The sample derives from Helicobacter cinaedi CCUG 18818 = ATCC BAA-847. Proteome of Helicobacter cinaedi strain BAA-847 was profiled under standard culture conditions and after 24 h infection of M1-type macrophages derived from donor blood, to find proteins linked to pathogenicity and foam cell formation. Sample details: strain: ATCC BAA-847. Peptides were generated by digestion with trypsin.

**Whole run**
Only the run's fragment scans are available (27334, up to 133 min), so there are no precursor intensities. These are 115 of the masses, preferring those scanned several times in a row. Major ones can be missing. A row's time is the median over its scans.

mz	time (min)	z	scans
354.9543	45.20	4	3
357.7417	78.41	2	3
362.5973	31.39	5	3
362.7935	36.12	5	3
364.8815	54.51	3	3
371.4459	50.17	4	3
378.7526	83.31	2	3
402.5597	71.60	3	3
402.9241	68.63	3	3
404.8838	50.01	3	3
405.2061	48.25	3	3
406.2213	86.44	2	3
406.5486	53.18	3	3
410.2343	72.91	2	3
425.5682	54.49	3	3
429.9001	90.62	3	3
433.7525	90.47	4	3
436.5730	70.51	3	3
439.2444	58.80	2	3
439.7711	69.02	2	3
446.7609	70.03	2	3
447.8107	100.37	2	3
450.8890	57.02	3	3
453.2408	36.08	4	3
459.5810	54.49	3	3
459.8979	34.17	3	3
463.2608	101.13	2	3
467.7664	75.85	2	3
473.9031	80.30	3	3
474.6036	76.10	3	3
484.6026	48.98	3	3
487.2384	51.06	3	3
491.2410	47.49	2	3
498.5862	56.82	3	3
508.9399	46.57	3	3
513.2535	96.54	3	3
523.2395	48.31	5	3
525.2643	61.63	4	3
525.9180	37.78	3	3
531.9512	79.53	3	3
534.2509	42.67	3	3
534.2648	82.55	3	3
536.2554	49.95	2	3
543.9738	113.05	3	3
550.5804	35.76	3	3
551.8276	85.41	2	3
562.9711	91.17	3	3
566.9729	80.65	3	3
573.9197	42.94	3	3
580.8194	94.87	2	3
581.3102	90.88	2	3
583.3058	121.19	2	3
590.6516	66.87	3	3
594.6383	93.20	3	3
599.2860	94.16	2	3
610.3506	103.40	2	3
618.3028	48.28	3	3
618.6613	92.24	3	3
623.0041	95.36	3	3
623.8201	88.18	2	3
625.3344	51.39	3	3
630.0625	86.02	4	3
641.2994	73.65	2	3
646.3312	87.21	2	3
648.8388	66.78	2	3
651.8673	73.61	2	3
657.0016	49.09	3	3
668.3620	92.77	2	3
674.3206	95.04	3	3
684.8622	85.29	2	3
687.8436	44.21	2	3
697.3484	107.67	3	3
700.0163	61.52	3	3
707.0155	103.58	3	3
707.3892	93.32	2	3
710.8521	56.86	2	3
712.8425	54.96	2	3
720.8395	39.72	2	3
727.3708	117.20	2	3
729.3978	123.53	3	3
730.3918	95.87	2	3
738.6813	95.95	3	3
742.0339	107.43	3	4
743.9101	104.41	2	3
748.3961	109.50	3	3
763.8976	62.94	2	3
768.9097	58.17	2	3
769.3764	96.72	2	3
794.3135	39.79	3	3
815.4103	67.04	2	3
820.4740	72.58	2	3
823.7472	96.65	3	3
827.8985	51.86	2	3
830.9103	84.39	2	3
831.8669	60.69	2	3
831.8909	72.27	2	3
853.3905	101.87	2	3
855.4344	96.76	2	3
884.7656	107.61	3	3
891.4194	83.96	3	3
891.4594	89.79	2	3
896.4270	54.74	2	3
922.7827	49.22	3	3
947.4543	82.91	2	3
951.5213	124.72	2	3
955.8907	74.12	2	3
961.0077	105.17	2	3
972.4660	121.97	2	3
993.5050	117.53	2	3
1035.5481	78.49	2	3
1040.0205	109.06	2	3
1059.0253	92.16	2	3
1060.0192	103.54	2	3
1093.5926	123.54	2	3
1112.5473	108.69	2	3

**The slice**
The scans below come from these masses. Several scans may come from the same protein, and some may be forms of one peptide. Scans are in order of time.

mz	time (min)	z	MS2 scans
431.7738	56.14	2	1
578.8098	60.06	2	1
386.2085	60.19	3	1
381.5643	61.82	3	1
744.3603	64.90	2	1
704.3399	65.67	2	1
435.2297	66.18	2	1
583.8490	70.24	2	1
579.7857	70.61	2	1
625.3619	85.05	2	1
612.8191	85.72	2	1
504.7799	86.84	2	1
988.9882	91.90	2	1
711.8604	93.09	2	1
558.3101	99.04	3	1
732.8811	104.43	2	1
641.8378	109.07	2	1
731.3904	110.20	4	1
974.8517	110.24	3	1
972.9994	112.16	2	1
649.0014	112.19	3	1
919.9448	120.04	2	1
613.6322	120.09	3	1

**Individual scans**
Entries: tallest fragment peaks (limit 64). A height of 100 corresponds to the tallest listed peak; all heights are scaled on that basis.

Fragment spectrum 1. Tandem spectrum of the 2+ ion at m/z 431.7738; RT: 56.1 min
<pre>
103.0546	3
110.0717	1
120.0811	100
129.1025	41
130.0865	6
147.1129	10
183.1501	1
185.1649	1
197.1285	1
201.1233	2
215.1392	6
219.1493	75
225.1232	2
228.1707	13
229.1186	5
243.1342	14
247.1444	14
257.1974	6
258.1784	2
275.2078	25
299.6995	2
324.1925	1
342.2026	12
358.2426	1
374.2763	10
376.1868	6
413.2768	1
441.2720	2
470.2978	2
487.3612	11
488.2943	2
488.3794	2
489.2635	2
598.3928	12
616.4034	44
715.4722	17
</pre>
Sequence: FVEKVLK - strong
From: UDP-N-acetylglucosamine 4,6-dehydratase (flmA, A0AAI8QHV7)
Explained peaks: 120.0811 Imm-F | 219.1493 a2 | 616.4034 y5 | 129.1025 y1-H2O | 715.4722 y6 | 247.1444 b2 | 228.1707 internal KV | 598.3928 y5-H2O | 487.3612 y4 | 147.1129 y1 | 376.1868 b3 | 130.0865 y1-NH3 | 229.1186 internal VE | 470.2978 internal EKVL | 201.1233 internal VE-CO | 299.6995 y5-H2O++ | 358.2426 y6++

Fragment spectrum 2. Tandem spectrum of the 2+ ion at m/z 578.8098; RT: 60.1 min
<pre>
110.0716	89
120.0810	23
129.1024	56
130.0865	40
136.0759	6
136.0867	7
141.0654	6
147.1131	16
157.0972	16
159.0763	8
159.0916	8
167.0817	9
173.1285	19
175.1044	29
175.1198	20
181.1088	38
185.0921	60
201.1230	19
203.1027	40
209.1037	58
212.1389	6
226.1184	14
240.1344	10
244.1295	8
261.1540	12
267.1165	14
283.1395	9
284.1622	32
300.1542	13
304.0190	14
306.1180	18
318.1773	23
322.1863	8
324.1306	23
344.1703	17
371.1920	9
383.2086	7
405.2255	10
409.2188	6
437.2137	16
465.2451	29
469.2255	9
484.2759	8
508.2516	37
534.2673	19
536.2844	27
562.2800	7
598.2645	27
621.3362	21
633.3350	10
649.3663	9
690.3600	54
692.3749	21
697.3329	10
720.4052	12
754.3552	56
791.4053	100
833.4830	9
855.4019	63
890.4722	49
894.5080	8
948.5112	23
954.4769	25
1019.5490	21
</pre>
Sequence: HADIAIAFGNK - very strong
From: 4-hydroxy-3-methylbut-2-en-1-yl diphosphate synthase (flavodoxin) (ispG, A0AAI8QHU8)
Explained peaks: 110.0716 Imm-H | 209.1037 b2 | 129.1024 y1-H2O | 130.0865 y1-NH3 | 181.1088 a2 | 508.2516 b5 | 465.2451 y4 | 536.2844 y5 | 324.1306 b3 | 120.0810 Imm-F | 318.1773 y3 | 948.5112 y9 | 621.3362 b6 | 692.3749 b7 | 1019.5490 y10 | 306.1180 b3-H2O | 437.2137 b4 | 147.1131 y1 | 300.1542 internal ADI | 261.1540 y2 | 720.4052 y7 | 371.1920 internal ADIA | 649.3663 y6 | 833.4830 y8 | 244.1295 y2-NH3 | 409.2188 a4

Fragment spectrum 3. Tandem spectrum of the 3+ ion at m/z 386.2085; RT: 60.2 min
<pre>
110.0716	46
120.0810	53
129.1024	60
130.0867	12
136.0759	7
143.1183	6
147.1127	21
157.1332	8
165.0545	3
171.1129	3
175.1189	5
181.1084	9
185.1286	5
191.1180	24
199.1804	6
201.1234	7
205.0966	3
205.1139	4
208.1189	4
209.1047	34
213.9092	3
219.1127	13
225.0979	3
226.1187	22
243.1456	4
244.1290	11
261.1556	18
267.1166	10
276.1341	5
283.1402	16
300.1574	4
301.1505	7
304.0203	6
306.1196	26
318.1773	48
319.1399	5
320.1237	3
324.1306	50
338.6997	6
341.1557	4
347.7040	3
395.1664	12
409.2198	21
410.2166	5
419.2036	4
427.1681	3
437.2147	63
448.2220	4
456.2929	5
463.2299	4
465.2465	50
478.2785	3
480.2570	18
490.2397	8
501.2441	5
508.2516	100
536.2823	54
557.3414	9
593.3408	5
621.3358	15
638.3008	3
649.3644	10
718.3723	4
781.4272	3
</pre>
Same neutral mass as scan 2, at another charge and at about the same time. The peaks in common include scan 2's b5, b6, y1, y2, y3, y4, y5 and y6.
Sequence: HADIAIAFGNK - very strong
From: 4-hydroxy-3-methylbut-2-en-1-yl diphosphate synthase (flavodoxin) (ispG, A0AAI8QHU8)
Explained peaks: 508.2516 b5 | 437.2147 b4 | 129.1024 y1-H2O | 536.2823 y5 | 120.0810 Imm-F | 324.1306 b3 | 465.2465 y4 | 318.1773 y3 | 110.0716 Imm-H | 209.1047 b2 | 306.1196 b3-H2O | 409.2198 a4 | 147.1127 y1 | 480.2570 a5 | 261.1556 y2 | 621.3358 b6 | 219.1127 b4++ | 130.0867 y1-NH3 | 244.1290 y2-NH3 | 649.3644 y6 | 181.1084 a2 | 157.1332 internal IA-CO | 490.2397 b5-H2O | 301.1505 y3-NH3 | 319.1399 internal FGN | 593.3408 a6 | 185.1286 internal IA | 276.1341 internal AFG | 243.1456 y2-H2O | 419.2036 b4-H2O | 300.1574 internal ADI | 448.2220 y4-NH3 | 205.0966 internal FG

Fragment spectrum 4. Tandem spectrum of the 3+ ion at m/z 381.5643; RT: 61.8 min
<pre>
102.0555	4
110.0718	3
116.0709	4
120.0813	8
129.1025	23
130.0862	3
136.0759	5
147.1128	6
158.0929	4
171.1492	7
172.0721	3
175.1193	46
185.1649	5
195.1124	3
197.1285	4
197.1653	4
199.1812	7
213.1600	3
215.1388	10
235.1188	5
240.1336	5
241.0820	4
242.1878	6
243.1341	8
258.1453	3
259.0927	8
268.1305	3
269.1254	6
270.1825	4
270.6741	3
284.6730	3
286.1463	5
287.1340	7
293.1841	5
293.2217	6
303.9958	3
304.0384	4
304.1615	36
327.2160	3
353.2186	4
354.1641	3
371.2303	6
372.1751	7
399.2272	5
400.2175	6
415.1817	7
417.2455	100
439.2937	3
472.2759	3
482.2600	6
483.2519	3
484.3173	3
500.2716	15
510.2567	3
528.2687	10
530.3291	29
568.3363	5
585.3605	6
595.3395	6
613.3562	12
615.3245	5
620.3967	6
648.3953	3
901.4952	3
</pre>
Sequence: LKEELLLER - very strong
From: 4-hydroxy-3-methylbut-2-en-1-yl diphosphate synthase (flavodoxin) (ispG, A0AAI8QHU8)
Explained peaks: 417.2455 y3 | 175.1193 y1 | 304.1615 y2 | 530.3291 y4 | 500.2716 b4 | 613.3562 b5 | 215.1388 internal EL-CO | 259.0927 internal EE | 243.1341 internal EL | 287.1340 y2-NH3 | 372.1751 internal EEL | 242.1878 b2 | 482.2600 b4-H2O | 400.2175 y3-NH3 | 585.3605 a5 | 371.2303 b3 | 595.3395 b5-H2O | 240.1336 internal KE-H2O | 353.2186 b3-H2O | 241.0820 internal EE-H2O | 102.0555 Imm-E | 158.0929 y1-NH3 | 472.2759 a4 | 901.4952 y7 | 258.1453 internal KE | 354.1641 internal EEL-H2O

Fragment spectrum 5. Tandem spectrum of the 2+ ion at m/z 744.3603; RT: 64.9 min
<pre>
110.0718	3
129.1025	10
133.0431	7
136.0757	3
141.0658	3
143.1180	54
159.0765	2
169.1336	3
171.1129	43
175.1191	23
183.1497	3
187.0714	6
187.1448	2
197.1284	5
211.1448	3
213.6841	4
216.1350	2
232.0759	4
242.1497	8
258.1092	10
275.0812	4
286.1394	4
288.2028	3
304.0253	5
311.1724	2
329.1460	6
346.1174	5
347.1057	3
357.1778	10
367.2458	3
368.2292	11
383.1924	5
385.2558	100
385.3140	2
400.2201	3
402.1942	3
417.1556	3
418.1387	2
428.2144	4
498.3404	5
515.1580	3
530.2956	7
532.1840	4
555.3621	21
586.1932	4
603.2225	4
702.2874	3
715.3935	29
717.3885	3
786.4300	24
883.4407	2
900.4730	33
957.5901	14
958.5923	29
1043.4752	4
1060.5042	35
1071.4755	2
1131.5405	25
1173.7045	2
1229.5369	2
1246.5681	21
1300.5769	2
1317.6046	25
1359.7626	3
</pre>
Sequence: AVADAC[Carbamidomethyl]NAC[Carbamidomethyl]GIPIR - very strong
From: 4-hydroxy-3-methylbut-2-en-1-yl diphosphate synthase (flavodoxin) (ispG, A0AAI8QHU8)
Explained peaks: 385.2558 y3 | 143.1180 a2 | 171.1129 b2 | 1060.5042 y9 | 900.4730 y8 | 715.3935 y6 | 1131.5405 y10 | 1317.6046 y12 | 786.4300 y7 | 175.1191 y1 | 1246.5681 y11 | 555.3621 y5 | 368.2292 y3-NH3 | 357.1778 b4 | 258.1092 internal ADA | 242.1497 b3 | 133.0431 Imm-C(cam) | 187.0714 internal AD | 346.1174 internal AC[Carbamidomethyl]N | 498.3404 y4 | 428.2144 b5 | 286.1394 internal VAD | 275.0812 internal C[Carbamidomethyl]N | 1043.4752 y9-NH3 | 232.0759 internal AC[Carbamidomethyl] | 417.1556 internal AC[Carbamidomethyl]NA | 211.1448 internal IP | 400.2201 a5 | 702.2874 b7 | 183.1497 internal IP-CO | 367.2458 y3-H2O | 288.2028 y2 | 883.4407 y8-NH3 | 1300.5769 y12-NH3 | 1229.5369 y11-NH3 | 159.0765 internal AD-CO | 418.1387 internal ADAC[Carbamidomethyl]

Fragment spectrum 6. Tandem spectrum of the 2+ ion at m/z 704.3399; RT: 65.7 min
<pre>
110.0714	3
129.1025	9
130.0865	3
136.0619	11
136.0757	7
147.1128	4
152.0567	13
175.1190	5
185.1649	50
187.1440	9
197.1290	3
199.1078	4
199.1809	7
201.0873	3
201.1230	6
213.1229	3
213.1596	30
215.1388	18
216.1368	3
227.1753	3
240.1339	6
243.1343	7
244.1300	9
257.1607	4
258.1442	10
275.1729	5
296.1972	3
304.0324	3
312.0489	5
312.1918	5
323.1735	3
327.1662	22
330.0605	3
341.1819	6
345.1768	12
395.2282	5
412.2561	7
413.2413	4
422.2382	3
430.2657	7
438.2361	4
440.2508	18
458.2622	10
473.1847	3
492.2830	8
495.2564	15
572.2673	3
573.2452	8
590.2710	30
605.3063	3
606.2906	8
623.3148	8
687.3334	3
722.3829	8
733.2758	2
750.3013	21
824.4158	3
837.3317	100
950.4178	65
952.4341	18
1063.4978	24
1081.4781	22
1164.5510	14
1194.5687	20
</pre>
Sequence: SGVTLISC[Carbamidomethyl]PTC[Carbamidomethyl]GR - very strong
From: 4-hydroxy-3-methylbut-2-en-1-yl diphosphate synthase (flavodoxin) (ispG, A0AAI8QHU8)
Explained peaks: 837.3317 y7 | 950.4178 y8 | 590.2710 y5 | 1063.4978 y9 | 327.1662 b4-H2O | 750.3013 y6 | 440.2508 b5-H2O | 215.1388 internal TL | 1164.5510 y10 | 345.1768 b4 | 458.2622 b5 | 258.1442 internal GVT | 244.1300 b3 | 187.1440 internal TL-CO | 573.2452 y5-NH3 | 199.1809 internal LI-CO | 430.2657 a5 | 201.1230 internal VT | 240.1339 internal GVT-H2O | 175.1190 y1 | 199.1078 internal PT | 227.1753 internal LI | 216.1368 a3 | 197.1290 internal TL-H2O | 733.2758 y6-NH3
Likely interfering peptide: VIIEDDVQGYQK/2 at m/z 703.86, with 147.1128 y1 | 213.1596 b2 | 275.1729 y2 | 438.2361 y3 | 495.2564 y4 | 623.3148 y5 | 722.3829 y6 | 952.4341 y8 | 1081.4781 y9 | 1194.5687 y10

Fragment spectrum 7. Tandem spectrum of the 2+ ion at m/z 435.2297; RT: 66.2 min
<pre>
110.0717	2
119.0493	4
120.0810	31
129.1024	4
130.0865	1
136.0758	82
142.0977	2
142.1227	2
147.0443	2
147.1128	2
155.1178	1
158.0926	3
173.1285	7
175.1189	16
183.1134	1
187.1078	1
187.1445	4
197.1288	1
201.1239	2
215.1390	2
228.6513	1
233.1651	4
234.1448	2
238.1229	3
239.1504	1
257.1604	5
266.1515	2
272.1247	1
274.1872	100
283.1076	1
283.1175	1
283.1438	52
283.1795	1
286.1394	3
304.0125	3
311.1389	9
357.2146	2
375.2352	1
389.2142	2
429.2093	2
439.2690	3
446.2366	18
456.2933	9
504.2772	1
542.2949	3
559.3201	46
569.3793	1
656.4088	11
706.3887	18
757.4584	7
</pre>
Sequence: YFIGDVR - very strong
From: UDP-N-acetylglucosamine 4,6-dehydratase (flmA, A0AAI8QHV7)
Explained peaks: 274.1872 y2 | 136.0758 Imm-Y | 283.1438 a2 | 559.3201 y5 | 120.0810 Imm-F | 706.3887 y6 | 446.2366 y4 | 175.1189 y1 | 311.1389 b2 | 257.1604 y2-NH3 | 542.2949 y5-NH3 | 286.1394 internal IGD | 158.0926 y1-NH3 | 429.2093 y4-NH3 | 389.2142 y3 | 272.1247 internal GDV

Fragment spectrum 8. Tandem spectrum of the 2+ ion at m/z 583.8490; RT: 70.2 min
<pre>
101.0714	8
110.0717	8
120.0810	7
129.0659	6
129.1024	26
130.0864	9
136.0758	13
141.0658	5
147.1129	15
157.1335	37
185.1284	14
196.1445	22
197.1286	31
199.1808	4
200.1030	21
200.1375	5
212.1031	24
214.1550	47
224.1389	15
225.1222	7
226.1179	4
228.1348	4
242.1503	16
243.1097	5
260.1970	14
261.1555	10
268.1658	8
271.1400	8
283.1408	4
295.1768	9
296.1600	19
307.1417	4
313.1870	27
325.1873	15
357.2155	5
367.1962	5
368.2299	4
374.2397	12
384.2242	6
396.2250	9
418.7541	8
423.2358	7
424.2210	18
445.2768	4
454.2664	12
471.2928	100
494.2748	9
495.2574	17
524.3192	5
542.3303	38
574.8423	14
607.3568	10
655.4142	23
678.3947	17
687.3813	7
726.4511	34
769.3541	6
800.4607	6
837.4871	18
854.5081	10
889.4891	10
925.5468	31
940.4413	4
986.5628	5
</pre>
Sequence: QLAQALAPNLK - very strong
From: UDP-N-acetylglucosamine 4,6-dehydratase (flmA, A0AAI8QHV7)
Explained peaks: 471.2928 y4 | 214.1550 a2 | 542.3303 y5 | 157.1335 internal LA-CO | 726.4511 y7 | 925.5468 y9 | 313.1870 b3 | 129.1024 y1-H2O | 212.1031 internal PN | 655.4142 y6 | 200.1030 internal AQ | 296.1600 b3-NH3 | 837.4871 y8-NH3 | 424.2210 b4-NH3 | 678.3947 b7-H2O | 495.2574 b5-NH3 | 242.1503 b2 | 325.1873 internal PNL | 147.1129 y1 | 224.1389 b2-H2O | 185.1284 internal LA | 574.8423 precursor-H2O++ | 260.1970 y2 | 374.2397 y3 | 454.2664 y4-NH3 | 607.3568 b6-H2O | 854.5081 y8 | 889.4891 b9-H2O | 130.0864 y1-NH3 | 295.1768 b3-H2O | 396.2250 internal LAPN | 494.2748 b5-H2O | 101.0714 a1 | 271.1400 internal AQA | 423.2358 b4-H2O | 225.1222 b2-NH3 | 384.2242 internal LAQA | 357.2155 y3-NH3 | 200.1375 internal NL-CO | 283.1408 internal APN | 228.1348 internal NL

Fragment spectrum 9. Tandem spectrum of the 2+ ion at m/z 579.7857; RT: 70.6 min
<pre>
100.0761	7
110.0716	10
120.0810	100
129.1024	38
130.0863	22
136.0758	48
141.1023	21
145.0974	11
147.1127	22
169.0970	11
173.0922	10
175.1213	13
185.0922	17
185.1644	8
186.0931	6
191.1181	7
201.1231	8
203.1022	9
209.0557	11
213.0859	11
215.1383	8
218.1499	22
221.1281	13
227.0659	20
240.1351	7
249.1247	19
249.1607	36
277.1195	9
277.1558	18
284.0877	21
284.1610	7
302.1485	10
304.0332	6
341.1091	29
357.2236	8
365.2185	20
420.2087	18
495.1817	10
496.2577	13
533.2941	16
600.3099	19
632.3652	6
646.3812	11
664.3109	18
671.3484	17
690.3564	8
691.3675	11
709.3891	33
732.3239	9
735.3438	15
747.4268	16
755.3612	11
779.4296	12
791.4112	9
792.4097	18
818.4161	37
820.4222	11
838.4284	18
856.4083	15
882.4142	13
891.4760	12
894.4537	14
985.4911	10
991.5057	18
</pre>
Sequence: LYFAGADM[Oxidation]VR - strong
From: 4-hydroxy-3-methylbut-2-en-1-yl diphosphate synthase (flavodoxin) (ispG, A0AAI8QHU8)
Explained peaks: 120.0810 Imm-F | 136.0758 Imm-Y | 818.4161 y8-CH4SO | 249.1607 a2 | 600.3099 y6-CH4SO | 277.1558 b2 | 664.3109 y6 | 671.3484 y7-CH4SO | 735.3438 y7 | 175.1213 y1 | 882.4142 y8 | 357.2236 y3-CH4SO

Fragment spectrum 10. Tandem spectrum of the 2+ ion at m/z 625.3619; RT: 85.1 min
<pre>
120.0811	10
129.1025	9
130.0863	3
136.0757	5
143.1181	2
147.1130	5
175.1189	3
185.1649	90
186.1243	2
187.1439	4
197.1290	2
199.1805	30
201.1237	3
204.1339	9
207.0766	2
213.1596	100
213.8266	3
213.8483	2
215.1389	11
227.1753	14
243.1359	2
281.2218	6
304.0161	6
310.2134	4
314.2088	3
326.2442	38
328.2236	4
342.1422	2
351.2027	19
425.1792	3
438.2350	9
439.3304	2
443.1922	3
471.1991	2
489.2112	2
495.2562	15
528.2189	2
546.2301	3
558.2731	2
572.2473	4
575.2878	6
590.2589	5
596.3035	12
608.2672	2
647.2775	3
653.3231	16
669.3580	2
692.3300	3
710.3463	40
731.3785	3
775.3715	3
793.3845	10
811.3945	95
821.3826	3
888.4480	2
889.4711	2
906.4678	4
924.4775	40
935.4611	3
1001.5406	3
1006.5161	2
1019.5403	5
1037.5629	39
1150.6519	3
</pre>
Sequence: VILITGGTGSFGK - very strong
From: UDP-N-acetylglucosamine 4,6-dehydratase (flmA, A0AAI8QHV7)
Explained peaks: 213.1596 b2 | 811.3945 y9 | 185.1649 a2 | 924.4775 y10 | 710.3463 y8 | 1037.5629 y11 | 326.2442 b3 | 199.1805 internal IL-CO | 351.2027 y3 | 653.3231 y7 | 495.2562 y5 | 227.1753 internal IL | 596.3035 y6 | 215.1389 internal IT | 793.3845 y9-H2O | 120.0811 Imm-F | 438.2350 y4 | 129.1025 y1-H2O | 204.1339 y2 | 147.1130 y1 | 906.4678 y10-H2O | 310.2134 internal LIT-H2O | 187.1439 internal IT-CO | 328.2236 internal LIT | 692.3300 y8-H2O | 1150.6519 y12 | 130.0863 y1-NH3 | 439.3304 b4 | 186.1243 y2-H2O | 197.1290 internal IT-H2O

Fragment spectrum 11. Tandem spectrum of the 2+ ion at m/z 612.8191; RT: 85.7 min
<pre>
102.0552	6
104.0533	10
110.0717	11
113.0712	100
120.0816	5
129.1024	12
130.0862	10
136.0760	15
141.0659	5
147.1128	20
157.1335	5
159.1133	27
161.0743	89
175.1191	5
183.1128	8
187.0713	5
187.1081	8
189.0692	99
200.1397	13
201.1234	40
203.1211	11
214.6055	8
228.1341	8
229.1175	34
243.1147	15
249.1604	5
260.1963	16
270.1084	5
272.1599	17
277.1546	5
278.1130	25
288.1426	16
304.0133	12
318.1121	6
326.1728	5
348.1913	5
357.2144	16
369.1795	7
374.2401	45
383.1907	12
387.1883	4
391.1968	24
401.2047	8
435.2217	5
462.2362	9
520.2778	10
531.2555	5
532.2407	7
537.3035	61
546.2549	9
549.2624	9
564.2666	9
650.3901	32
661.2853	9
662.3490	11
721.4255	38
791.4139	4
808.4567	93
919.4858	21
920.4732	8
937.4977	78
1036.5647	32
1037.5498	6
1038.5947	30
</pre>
Sequence: GMVESALYNIK - very strong
From: 4-hydroxy-3-methylbut-2-en-1-yl diphosphate synthase (flavodoxin) (ispG, A0AAI8QHU8)
Explained peaks: 189.0692 b2 | 808.4567 y7 | 161.0743 a2 | 937.4977 y8 | 537.3035 y4 | 374.2401 y3 | 201.1234 internal VE-CO | 721.4255 y6 | 229.1175 internal VE | 1036.5647 y9 | 650.3901 y5 | 278.1130 internal YN | 391.1968 internal LYN | 919.4858 y8-H2O | 147.1128 y1 | 272.1599 internal SAL | 357.2144 y3-NH3 | 260.1963 y2 | 136.0760 Imm-Y | 200.1397 internal NI-CO | 129.1024 y1-H2O | 104.0533 Imm-M | 130.0862 y1-NH3 | 520.2778 y4-NH3 | 462.2362 internal ALYN | 401.2047 internal ESAL | 920.4732 y8-NH3 | 228.1341 internal NI | 102.0552 Imm-E | 277.1546 internal LY | 435.2217 internal SALY | 348.1913 internal ALY | 249.1604 internal LY-CO | 387.1883 internal VESA

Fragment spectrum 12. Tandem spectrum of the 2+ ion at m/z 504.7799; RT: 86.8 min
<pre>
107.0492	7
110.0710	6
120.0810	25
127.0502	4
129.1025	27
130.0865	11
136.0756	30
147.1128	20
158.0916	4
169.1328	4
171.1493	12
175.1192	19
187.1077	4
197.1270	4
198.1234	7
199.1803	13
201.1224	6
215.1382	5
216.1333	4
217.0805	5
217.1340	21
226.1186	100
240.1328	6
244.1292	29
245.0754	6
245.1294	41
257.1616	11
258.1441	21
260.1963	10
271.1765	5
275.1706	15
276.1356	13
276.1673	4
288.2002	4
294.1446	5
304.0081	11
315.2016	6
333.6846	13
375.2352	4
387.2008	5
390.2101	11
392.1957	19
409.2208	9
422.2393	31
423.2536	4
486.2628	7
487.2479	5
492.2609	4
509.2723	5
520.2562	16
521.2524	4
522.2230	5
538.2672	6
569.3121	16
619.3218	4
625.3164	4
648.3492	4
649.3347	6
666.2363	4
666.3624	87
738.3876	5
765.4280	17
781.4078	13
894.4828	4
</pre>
Sequence: GSVVPFFQK - very strong
From: UDP-N-acetylglucosamine 4,6-dehydratase (flmA, A0AAI8QHV7)
Explained peaks: 226.1186 b3-H2O | 666.3624 y5 | 245.1294 internal PF | 422.2393 y3 | 244.1292 b3 | 129.1025 y1-H2O | 120.0810 Imm-F | 258.1441 y2-NH3 | 217.1340 internal PF-CO | 147.1128 y1 | 392.1957 internal PFF | 765.4280 y6 | 520.2562 internal PFFQ | 569.3121 y4 | 275.1706 y2 | 276.1356 internal FQ | 333.6846 y5++ | 257.1616 y2-H2O | 130.0865 y1-NH3 | 649.3347 y5-NH3 | 197.1270 internal VP | 169.1328 internal VP-CO | 187.1077 internal SV | 127.0502 b2-H2O | 216.1333 a3

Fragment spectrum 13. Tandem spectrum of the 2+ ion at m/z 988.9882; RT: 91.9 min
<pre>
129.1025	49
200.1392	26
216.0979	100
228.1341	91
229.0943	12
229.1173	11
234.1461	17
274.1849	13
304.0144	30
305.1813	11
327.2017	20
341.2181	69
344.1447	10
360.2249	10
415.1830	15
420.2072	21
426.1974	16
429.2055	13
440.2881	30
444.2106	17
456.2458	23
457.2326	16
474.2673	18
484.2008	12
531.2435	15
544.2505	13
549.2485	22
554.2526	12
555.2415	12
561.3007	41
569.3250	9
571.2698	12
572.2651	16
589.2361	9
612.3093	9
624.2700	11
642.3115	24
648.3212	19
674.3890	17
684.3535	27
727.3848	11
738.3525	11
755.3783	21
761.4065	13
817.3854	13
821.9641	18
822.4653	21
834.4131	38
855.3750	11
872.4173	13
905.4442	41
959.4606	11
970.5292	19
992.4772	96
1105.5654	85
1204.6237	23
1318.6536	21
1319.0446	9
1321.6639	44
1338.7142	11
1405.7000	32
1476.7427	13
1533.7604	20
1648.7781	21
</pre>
Sequence: TNIDGASNVISAC[Carbamidomethyl]LSNNVK - very strong
From: UDP-N-acetylglucosamine 4,6-dehydratase (flmA, A0AAI8QHV7)
Explained peaks: 216.0979 b2 | 992.4772 y9 | 228.1341 internal NI | 1105.5654 y10 | 129.1025 y1-H2O | 561.3007 y5 | 905.4442 y8 | 834.4131 y7 | 1405.7000 y13 | 200.1392 internal NI-CO | 1204.6237 y11 | 1648.7781 y16 | 1318.6536 y12 | 1533.7604 y15 | 327.2017 internal NVI | 474.2673 y4 | 444.2106 b4 | 674.3890 y6 | 457.2326 y4-NH3 | 572.2651 b6 | 426.1974 b4-H2O | 872.4173 b9 | 1476.7427 y14 | 817.3854 y7-NH3 | 429.2055 internal LSNN | 229.0943 internal NN | 484.2008 b5-NH3 | 554.2526 b6-H2O | 555.2415 b6-NH3 | 855.3750 b9-NH3 | 229.1173 internal ID | 360.2249 y3

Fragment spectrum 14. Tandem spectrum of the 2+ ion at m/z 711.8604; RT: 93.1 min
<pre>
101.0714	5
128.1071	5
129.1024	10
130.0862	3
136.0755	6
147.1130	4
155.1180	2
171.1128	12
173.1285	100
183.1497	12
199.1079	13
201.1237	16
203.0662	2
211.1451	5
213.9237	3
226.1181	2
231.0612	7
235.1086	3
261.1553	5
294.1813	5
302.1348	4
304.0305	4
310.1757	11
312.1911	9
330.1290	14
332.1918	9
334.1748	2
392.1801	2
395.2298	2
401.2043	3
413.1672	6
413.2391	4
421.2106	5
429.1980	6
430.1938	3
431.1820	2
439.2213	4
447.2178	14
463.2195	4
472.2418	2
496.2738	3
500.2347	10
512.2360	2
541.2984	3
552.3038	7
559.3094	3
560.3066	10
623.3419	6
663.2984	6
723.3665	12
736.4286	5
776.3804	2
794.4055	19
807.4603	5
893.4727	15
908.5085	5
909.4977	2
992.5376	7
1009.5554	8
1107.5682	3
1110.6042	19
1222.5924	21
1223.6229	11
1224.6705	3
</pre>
Sequence: unknown
A peptide near this m/z would explain some peaks: TPITTTALALEYK/2 at m/z 711.40, with 147.1130 y1 | 199.1079 b2 | 310.1757 y2 | 312.1911 b3 | 413.2391 b4 | 439.2213 y3 | 552.3038 y4 | 623.3419 y5 | 736.4286 y6 | 807.4603 y7 | 908.5085 y8 | 1009.5554 y9 | 1110.6042 y10

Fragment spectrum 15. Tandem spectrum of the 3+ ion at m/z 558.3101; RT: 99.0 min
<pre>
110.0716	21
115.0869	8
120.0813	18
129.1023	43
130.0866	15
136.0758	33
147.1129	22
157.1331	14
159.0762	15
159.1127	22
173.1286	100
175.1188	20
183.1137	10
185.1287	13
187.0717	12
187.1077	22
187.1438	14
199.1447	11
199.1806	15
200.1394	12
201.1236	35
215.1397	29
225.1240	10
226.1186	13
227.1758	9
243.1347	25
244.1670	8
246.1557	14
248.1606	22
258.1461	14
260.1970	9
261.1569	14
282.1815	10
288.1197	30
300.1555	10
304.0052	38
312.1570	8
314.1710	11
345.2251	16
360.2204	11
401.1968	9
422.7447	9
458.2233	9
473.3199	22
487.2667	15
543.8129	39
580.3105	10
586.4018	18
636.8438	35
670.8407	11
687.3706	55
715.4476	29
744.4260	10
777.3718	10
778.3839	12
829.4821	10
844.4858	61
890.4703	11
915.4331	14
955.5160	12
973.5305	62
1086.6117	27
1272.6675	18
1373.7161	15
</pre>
Sequence: VSITGELEEEIKVAR - very strong
From: 4-hydroxy-3-methylbut-2-en-1-yl diphosphate synthase (flavodoxin) (ispG, A0AAI8QHU8)
Explained peaks: 173.1286 internal SI-CO | 973.5305 y8 | 844.4858 y7 | 687.3706 y12++ | 543.8129 y9++ | 201.1236 internal SI | 636.8438 y11++ | 288.1197 internal TGE | 215.1397 internal IT | 715.4476 y6 | 1086.6117 y9 | 243.1347 internal EL | 473.3199 y4 | 187.1077 b2 | 159.1127 a2 | 175.1188 y1 | 586.4018 y5 | 1272.6675 y11 | 345.2251 y3 | 159.0762 internal TG | 487.2667 y8++ | 1373.7161 y12 | 187.1438 internal IT-CO | 246.1557 y2 | 187.0717 internal GE | 955.5160 y8-H2O | 300.1555 internal GEL | 282.1815 b3-H2O | 225.1240 internal EL-H2O | 183.1137 internal SI-H2O | 422.7447 y7++

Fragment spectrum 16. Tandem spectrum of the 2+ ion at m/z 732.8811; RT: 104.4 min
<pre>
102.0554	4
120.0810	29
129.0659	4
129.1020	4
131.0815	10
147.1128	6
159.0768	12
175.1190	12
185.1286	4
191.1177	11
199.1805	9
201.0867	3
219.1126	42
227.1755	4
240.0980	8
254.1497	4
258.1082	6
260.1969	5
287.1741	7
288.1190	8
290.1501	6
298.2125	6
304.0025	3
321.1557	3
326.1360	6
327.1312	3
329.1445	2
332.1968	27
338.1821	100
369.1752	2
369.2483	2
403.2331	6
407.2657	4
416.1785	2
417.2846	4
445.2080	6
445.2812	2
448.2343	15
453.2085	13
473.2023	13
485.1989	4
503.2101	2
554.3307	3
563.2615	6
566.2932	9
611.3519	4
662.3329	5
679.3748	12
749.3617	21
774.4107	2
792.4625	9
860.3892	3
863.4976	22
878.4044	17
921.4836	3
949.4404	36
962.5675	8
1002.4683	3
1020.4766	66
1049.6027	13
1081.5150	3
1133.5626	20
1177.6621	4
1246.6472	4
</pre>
Sequence: FALIAAESVDC[Carbamidomethyl]IR - very strong
From: 4-hydroxy-3-methylbut-2-en-1-yl diphosphate synthase (flavodoxin) (ispG, A0AAI8QHU8)
Explained peaks: 1020.4766 y9 | 219.1126 b2 | 949.4404 y8 | 120.0810 Imm-F | 332.1968 b3 | 749.3617 y6 | 1133.5626 y10 | 878.4044 y7 | 448.2343 y3 | 175.1190 y1 | 191.1177 a2 | 199.1805 internal LI-CO | 288.1190 internal AES | 563.2615 y4 | 298.2125 internal ALI | 662.3329 y5 | 185.1286 internal AL | 1246.6472 y11 | 417.2846 a4 | 227.1755 internal LI | 102.0554 Imm-E | 201.0867 internal AE | 860.3892 y7-H2O | 1002.4683 y9-H2O | 369.2483 internal ALIA | 445.2812 b4
Likely interfering peptide: GTILC[Carbamidomethyl]FYGPPGVGK/2 at m/z 733.38, with 147.1128 y1 | 159.0768 b2 | 554.3307 y6 | 611.3519 y7 | 774.4107 y8 | 921.4836 y9 | 1081.5150 y10

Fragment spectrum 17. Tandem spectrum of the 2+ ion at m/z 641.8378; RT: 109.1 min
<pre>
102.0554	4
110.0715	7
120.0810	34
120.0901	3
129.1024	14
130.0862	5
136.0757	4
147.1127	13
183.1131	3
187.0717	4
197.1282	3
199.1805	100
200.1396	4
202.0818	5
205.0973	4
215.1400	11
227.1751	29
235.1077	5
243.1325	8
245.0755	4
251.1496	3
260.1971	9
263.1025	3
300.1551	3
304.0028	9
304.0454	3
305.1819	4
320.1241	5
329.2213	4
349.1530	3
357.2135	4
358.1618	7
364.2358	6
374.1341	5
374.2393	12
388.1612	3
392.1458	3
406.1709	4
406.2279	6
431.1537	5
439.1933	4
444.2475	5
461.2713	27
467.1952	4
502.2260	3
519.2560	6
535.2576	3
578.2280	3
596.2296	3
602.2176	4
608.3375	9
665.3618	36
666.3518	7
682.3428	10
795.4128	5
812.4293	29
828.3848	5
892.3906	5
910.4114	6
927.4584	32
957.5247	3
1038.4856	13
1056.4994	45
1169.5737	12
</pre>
Sequence: LLEDFGFSNIK - very strong
From: 4-hydroxy-3-methylbut-2-en-1-yl diphosphate synthase (flavodoxin) (ispG, A0AAI8QHU8)
Explained peaks: 199.1805 a2 | 1056.4994 y9 | 665.3618 y6 | 120.0810 Imm-F | 927.4584 y8 | 227.1751 b2 | 812.4293 y7 | 461.2713 y4 | 129.1024 y1-H2O | 147.1127 y1 | 1038.4856 y9-H2O | 374.2393 y3 | 1169.5737 y10 | 215.1400 internal LE-CO | 260.1971 y2 | 608.3375 y5 | 243.1325 internal LE | 358.1618 internal LED | 320.1241 internal DFG | 130.0862 y1-NH3 | 444.2475 y4-NH3 | 374.1341 internal EDF-H2O | 235.1077 internal FS | 202.0818 internal SN | 102.0554 Imm-E | 357.2135 y3-NH3 | 245.0755 internal ED | 406.1709 internal GFSN | 467.1952 internal DFGF | 205.0973 internal FG | 349.1530 internal FSN | 263.1025 internal DF | 392.1458 internal EDF

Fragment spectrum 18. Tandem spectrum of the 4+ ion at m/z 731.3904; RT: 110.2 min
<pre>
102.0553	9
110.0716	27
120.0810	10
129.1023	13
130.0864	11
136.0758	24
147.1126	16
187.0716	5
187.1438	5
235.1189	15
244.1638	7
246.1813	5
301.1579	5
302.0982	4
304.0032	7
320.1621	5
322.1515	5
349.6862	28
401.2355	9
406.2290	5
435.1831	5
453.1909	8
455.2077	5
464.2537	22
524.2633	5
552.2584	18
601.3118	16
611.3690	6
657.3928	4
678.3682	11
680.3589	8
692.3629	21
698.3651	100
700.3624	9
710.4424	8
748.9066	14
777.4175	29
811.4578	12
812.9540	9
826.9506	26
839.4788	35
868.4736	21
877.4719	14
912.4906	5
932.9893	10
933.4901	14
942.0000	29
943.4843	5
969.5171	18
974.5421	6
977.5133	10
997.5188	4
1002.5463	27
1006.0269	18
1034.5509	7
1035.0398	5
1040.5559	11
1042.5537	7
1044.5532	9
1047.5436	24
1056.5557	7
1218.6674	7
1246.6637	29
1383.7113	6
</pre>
Sequence: MLRPLVEYPFHLGVTEAGTLPHSMVK - very strong
From: 4-hydroxy-3-methylbut-2-en-1-yl diphosphate synthase (flavodoxin) (ispG, A0AAI8QHU8)
Explained peaks: 698.3651 y6 | 839.4788 b7 | 777.4175 b13++ | 1246.6637 b10 | 942.0000 b16++ | 349.6862 y6++ | 110.0716 Imm-H | 1002.5463 b8 | 826.9506 b14++ | 136.0758 Imm-Y | 1047.5436 b19-H2O++ | 464.2537 y4 | 692.3629 b11++ | 868.4736 b15-H2O++ | 1006.0269 b18++ | 552.2584 internal PHSMV | 969.5171 y9 | 147.1126 y1 | 601.3118 y5 | 235.1189 internal PH | 933.4901 b16-NH3++ | 877.4719 b15++ | 748.9066 b12++ | 129.1023 y1-H2O | 811.4578 y7 | 1040.5559 y10 | 130.0864 y1-NH3 | 932.9893 b16-H2O++ | 977.5133 b17++ | 120.0810 Imm-F | 401.2355 b3 | 102.0553 Imm-E | 680.3589 y6-H2O | 453.1909 internal PHSM | 710.4424 b6 | 1056.5557 b19++ | 1218.6674 a10 | 1383.7113 b11 | 611.3690 b5 | 974.5421 a8 | 912.4906 y8 | 301.1579 y5++ | 322.1515 internal PHS | 455.2077 internal HSMV | 246.1813 y2 | 406.2290 y7++ | 997.5188 b18-NH3++

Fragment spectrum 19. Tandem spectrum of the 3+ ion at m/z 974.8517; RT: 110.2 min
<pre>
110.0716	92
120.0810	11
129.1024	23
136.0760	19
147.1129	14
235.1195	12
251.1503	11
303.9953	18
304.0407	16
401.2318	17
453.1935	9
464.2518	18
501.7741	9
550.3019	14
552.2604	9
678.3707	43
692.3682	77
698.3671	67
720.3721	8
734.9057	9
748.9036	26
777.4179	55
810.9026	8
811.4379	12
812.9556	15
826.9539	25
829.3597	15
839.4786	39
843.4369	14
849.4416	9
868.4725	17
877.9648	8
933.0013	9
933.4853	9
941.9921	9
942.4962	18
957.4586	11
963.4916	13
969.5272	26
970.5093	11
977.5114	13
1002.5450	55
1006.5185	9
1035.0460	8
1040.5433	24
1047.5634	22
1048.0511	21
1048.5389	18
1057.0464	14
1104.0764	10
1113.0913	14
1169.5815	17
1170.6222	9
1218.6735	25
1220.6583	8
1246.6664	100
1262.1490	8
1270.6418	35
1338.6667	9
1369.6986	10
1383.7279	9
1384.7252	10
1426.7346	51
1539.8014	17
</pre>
The same neutral mass as scan 18, in a different charge state and at about the same time. Recurring here: scan 18's b14++, b16++, b17++, y1, y4, y6, y9 and y10.
Sequence: MLRPLVEYPFHLGVTEAGTLPHSMVK - very strong
From: 4-hydroxy-3-methylbut-2-en-1-yl diphosphate synthase (flavodoxin) (ispG, A0AAI8QHU8)
Explained peaks: 1246.6664 b10 | 110.0716 Imm-H | 692.3682 b11++ | 698.3671 y6 | 1002.5450 b8 | 777.4179 b13++ | 1426.7346 y14 | 839.4786 b7 | 1270.6418 y12 | 748.9036 b12++ | 969.5272 y9 | 1218.6735 a10 | 826.9539 b14++ | 1040.5433 y10 | 129.1024 y1-H2O | 1047.5634 b19-H2O++ | 1048.0511 b19-NH3++ | 136.0760 Imm-Y | 464.2518 y4 | 942.4962 b16++ isotope | 401.2318 b3 | 1539.8014 y15 | 1169.5815 y11 | 868.4725 b15-H2O++ | 1113.0913 b20++ | 550.3019 b9++ | 147.1129 y1 | 977.5114 b17++ | 235.1195 internal PH | 811.4379 y7 | 120.0810 Imm-F | 251.1503 internal HL | 1384.7252 b11 isotope | 1369.6986 y13 | 1104.0764 b20-H2O++ | 933.4853 b16-NH3++ | 552.2604 internal PHSMV | 501.7741 b8++ | 941.9921 b16++ | 453.1935 internal PHSM | 1383.7279 b11 | 933.0013 b16-H2O++

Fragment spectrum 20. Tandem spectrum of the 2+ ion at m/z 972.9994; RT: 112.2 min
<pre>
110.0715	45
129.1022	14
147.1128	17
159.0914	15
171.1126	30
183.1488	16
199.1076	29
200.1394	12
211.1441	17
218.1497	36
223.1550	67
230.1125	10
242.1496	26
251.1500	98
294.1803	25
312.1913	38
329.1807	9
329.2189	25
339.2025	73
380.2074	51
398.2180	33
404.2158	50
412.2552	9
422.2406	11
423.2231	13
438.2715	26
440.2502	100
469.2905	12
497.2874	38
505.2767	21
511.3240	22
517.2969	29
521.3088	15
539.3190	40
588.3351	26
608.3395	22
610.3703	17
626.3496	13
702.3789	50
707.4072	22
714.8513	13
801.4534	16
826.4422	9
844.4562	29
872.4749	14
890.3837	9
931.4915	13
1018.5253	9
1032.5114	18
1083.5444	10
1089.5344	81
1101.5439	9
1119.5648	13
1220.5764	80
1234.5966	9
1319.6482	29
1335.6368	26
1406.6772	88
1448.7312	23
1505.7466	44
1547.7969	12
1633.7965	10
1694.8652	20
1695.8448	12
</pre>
Sequence: TPLQVSVMGC[Carbamidomethyl]AVNALGEAK - very strong
From: 4-hydroxy-3-methylbut-2-en-1-yl diphosphate synthase (flavodoxin) (ispG, A0AAI8QHU8)
Explained peaks: 440.2502 b4 | 1406.6772 y14 | 1089.5344 y11 | 1220.5764 y12 | 339.2025 internal PLQ | 702.3789 y7 | 404.2158 y4 | 1505.7466 y15 | 539.3190 b5 | 312.1913 b3 | 218.1497 y2 | 171.1126 a2 | 1319.6482 y13 | 199.1076 b2 | 517.2969 y5 | 588.3351 y6 | 438.2715 internal PLQV | 242.1496 internal LQ | 294.1803 b3-H2O | 608.3395 b6-H2O | 707.4072 b7-H2O | 511.3240 a5 | 1032.5114 y10 | 211.1441 internal PL | 147.1128 y1 | 801.4534 y8 | 183.1488 internal PL-CO | 521.3088 b5-H2O | 129.1022 y1-H2O | 626.3496 b6 | 423.2231 b4-NH3 | 200.1394 y2-H2O | 422.2406 b4-H2O | 1633.7965 y16 | 412.2552 a4 | 329.1807 y3-H2O

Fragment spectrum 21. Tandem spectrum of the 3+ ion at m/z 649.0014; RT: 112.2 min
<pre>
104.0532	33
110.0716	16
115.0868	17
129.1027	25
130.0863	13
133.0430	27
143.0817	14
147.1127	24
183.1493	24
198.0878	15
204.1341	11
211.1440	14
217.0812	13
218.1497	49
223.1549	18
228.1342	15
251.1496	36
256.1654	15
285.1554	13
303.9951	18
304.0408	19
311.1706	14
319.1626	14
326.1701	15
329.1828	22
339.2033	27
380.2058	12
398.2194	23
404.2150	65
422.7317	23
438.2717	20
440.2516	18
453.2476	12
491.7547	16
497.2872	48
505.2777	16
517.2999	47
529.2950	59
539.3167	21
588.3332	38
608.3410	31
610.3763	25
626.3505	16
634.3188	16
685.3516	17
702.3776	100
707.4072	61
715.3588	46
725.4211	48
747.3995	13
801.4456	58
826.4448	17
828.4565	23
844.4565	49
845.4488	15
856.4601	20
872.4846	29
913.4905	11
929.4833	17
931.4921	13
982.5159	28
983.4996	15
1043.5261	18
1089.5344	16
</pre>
Same neutral mass as scan 20, in a different charge state and at about the same time. The peaks in common include scan 20's y1, y2, y4, y5, y6, y7, y8 and y11.
Sequence: TPLQVSVMGC[Carbamidomethyl]AVNALGEAK - very strong
From: 4-hydroxy-3-methylbut-2-en-1-yl diphosphate synthase (flavodoxin) (ispG, A0AAI8QHU8)
Explained peaks: 702.3776 y7 | 404.2150 y4 | 707.4072 b7-H2O | 801.4456 y8 | 218.1497 y2 | 725.4211 b7 | 517.2999 y5 | 588.3332 y6 | 104.0532 Imm-M | 608.3410 b6-H2O | 872.4846 y9 | 339.2033 internal PLQ | 133.0430 Imm-C(cam) | 129.1027 y1-H2O | 147.1127 y1 | 183.1493 internal PL-CO | 329.1828 y3-H2O | 539.3167 b5 | 856.4601 b8 | 438.2717 internal PLQV | 440.2516 b4 | 685.3516 y7-NH3 | 1089.5344 y11 | 626.3505 b6 | 228.1342 internal QV | 211.1440 internal PL | 285.1554 internal AVN | 130.0863 y1-NH3 | 913.4905 b9

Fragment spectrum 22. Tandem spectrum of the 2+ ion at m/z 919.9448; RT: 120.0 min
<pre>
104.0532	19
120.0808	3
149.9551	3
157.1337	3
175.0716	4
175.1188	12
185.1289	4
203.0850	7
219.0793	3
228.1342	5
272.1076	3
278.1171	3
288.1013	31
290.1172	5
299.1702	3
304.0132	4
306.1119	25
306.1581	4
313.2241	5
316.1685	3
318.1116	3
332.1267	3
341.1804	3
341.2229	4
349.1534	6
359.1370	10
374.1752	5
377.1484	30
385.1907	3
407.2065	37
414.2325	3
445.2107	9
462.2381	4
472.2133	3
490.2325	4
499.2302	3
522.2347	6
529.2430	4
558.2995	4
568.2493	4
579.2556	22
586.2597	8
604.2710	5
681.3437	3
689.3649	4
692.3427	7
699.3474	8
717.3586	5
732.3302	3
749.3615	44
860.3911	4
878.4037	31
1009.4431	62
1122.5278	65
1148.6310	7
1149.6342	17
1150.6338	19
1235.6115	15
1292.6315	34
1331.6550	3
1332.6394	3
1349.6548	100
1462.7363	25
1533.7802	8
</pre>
Sequence: SSMALGGLLMEGIGDTMR - very strong
From: 4-hydroxy-3-methylbut-2-en-1-yl diphosphate synthase (flavodoxin) (ispG, A0AAI8QHU8)
Explained peaks: 1349.6548 y13 | 1122.5278 y10 | 1009.4431 y9 | 749.3615 y7 | 407.2065 y3 | 1292.6315 y12 | 288.1013 b3-H2O | 878.4037 y8 | 377.1484 b4 | 306.1119 b3 | 1462.7363 y14 | 579.2556 y5 | 104.0532 Imm-M | 1235.6115 y11 | 175.1188 y1 | 359.1370 b4-H2O | 586.2597 b7-H2O | 699.3474 b8-H2O | 1533.7802 y15 | 692.3427 y6 | 203.0850 internal MA | 522.2347 y4 | 349.1534 a4 | 604.2710 b7 | 374.1752 internal LME | 290.1172 internal SMA | 228.1342 internal LGG | 717.3586 b8 | 462.2381 a5 | 689.3649 a8 | 490.2325 b5 | 185.1289 internal AL | 175.0716 b2 | 860.3911 y8-H2O | 306.1581 y2 | 529.2430 b6-H2O | 1331.6550 y13-H2O | 299.1702 internal ALGG | 318.1116 internal MEG | 272.1076 internal SMA-H2O | 219.0793 internal SM | 732.3302 y7-NH3 | 316.1685 internal MAL | 278.1171 a3 | 1332.6394 y13-NH3 | 157.1337 internal AL-CO

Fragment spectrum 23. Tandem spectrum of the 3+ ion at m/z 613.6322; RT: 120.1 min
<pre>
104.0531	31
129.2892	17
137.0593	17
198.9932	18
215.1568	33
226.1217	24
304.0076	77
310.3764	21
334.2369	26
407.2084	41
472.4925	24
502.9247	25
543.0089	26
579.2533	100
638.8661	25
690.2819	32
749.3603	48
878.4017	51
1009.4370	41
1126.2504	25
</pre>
Same neutral mass as scan 22, at another charge and at about the same time. Shared peaks include scan 22's y3, y5, y7, y8 and y9.
Sequence: SSMALGGLLMEGIGDTMR - strong
From: 4-hydroxy-3-methylbut-2-en-1-yl diphosphate synthase (flavodoxin) (ispG, A0AAI8QHU8)
Explained peaks: 579.2533 y5 | 878.4017 y8 | 749.3603 y7 | 1009.4370 y9 | 407.2084 y3 | 104.0531 Imm-M

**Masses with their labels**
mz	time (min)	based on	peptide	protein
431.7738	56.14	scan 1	FVEKVLK	flmA
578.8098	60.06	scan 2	HADIAIAFGNK	ispG
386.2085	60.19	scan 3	HADIAIAFGNK	ispG
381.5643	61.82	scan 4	LKEELLLER	ispG
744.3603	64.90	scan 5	AVADAC[Carbamidomethyl]NAC[Carbamidomethyl]GIPIR	ispG
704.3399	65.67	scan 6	SGVTLISC[Carbamidomethyl]PTC[Carbamidomethyl]GR	ispG
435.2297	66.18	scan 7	YFIGDVR	flmA
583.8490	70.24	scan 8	QLAQALAPNLK	flmA
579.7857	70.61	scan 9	LYFAGADM[Oxidation]VR	ispG
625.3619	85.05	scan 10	VILITGGTGSFGK	flmA
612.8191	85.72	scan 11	GMVESALYNIK	ispG
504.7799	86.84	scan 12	GSVVPFFQK	flmA
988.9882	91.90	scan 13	TNIDGASNVISAC[Carbamidomethyl]LSNNVK	flmA
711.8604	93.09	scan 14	not assigned	-
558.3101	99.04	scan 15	VSITGELEEEIKVAR	ispG
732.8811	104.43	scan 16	FALIAAESVDC[Carbamidomethyl]IR	ispG
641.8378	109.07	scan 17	LLEDFGFSNIK	ispG
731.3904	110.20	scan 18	MLRPLVEYPFHLGVTEAGTLPHSMVK	ispG
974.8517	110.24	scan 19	MLRPLVEYPFHLGVTEAGTLPHSMVK	ispG
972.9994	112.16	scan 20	TPLQVSVMGC[Carbamidomethyl]AVNALGEAK	ispG
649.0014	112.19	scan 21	TPLQVSVMGC[Carbamidomethyl]AVNALGEAK	ispG
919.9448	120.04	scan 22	SSMALGGLLMEGIGDTMR	ispG
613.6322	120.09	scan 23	SSMALGGLLMEGIGDTMR	ispG

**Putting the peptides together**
- Scans 1, 7, 8, 10, 12 and 13: 6 peptides of UDP-N-acetylglucosamine 4,6-dehydratase (flmA, A0AAI8QHV7). These scans cover residues 6-18, 20-26, 57-63, 100-118, 173-181 and 235-245 of its 329 residues.
- Scans 2, 3, 4, 5, 6, 9, 11, 15, 16, 17, 18, 19, 20, 21, 22 and 23: 12 peptides of 4-hydroxy-3-methylbut-2-en-1-yl diphosphate synthase (flavodoxin) (ispG, A0AAI8QHU8). These scans cover residues 45-54, 87-99, 113-126, 148-169, 186-244, 255-267, 288-317 and 331-339 of its 356 residues.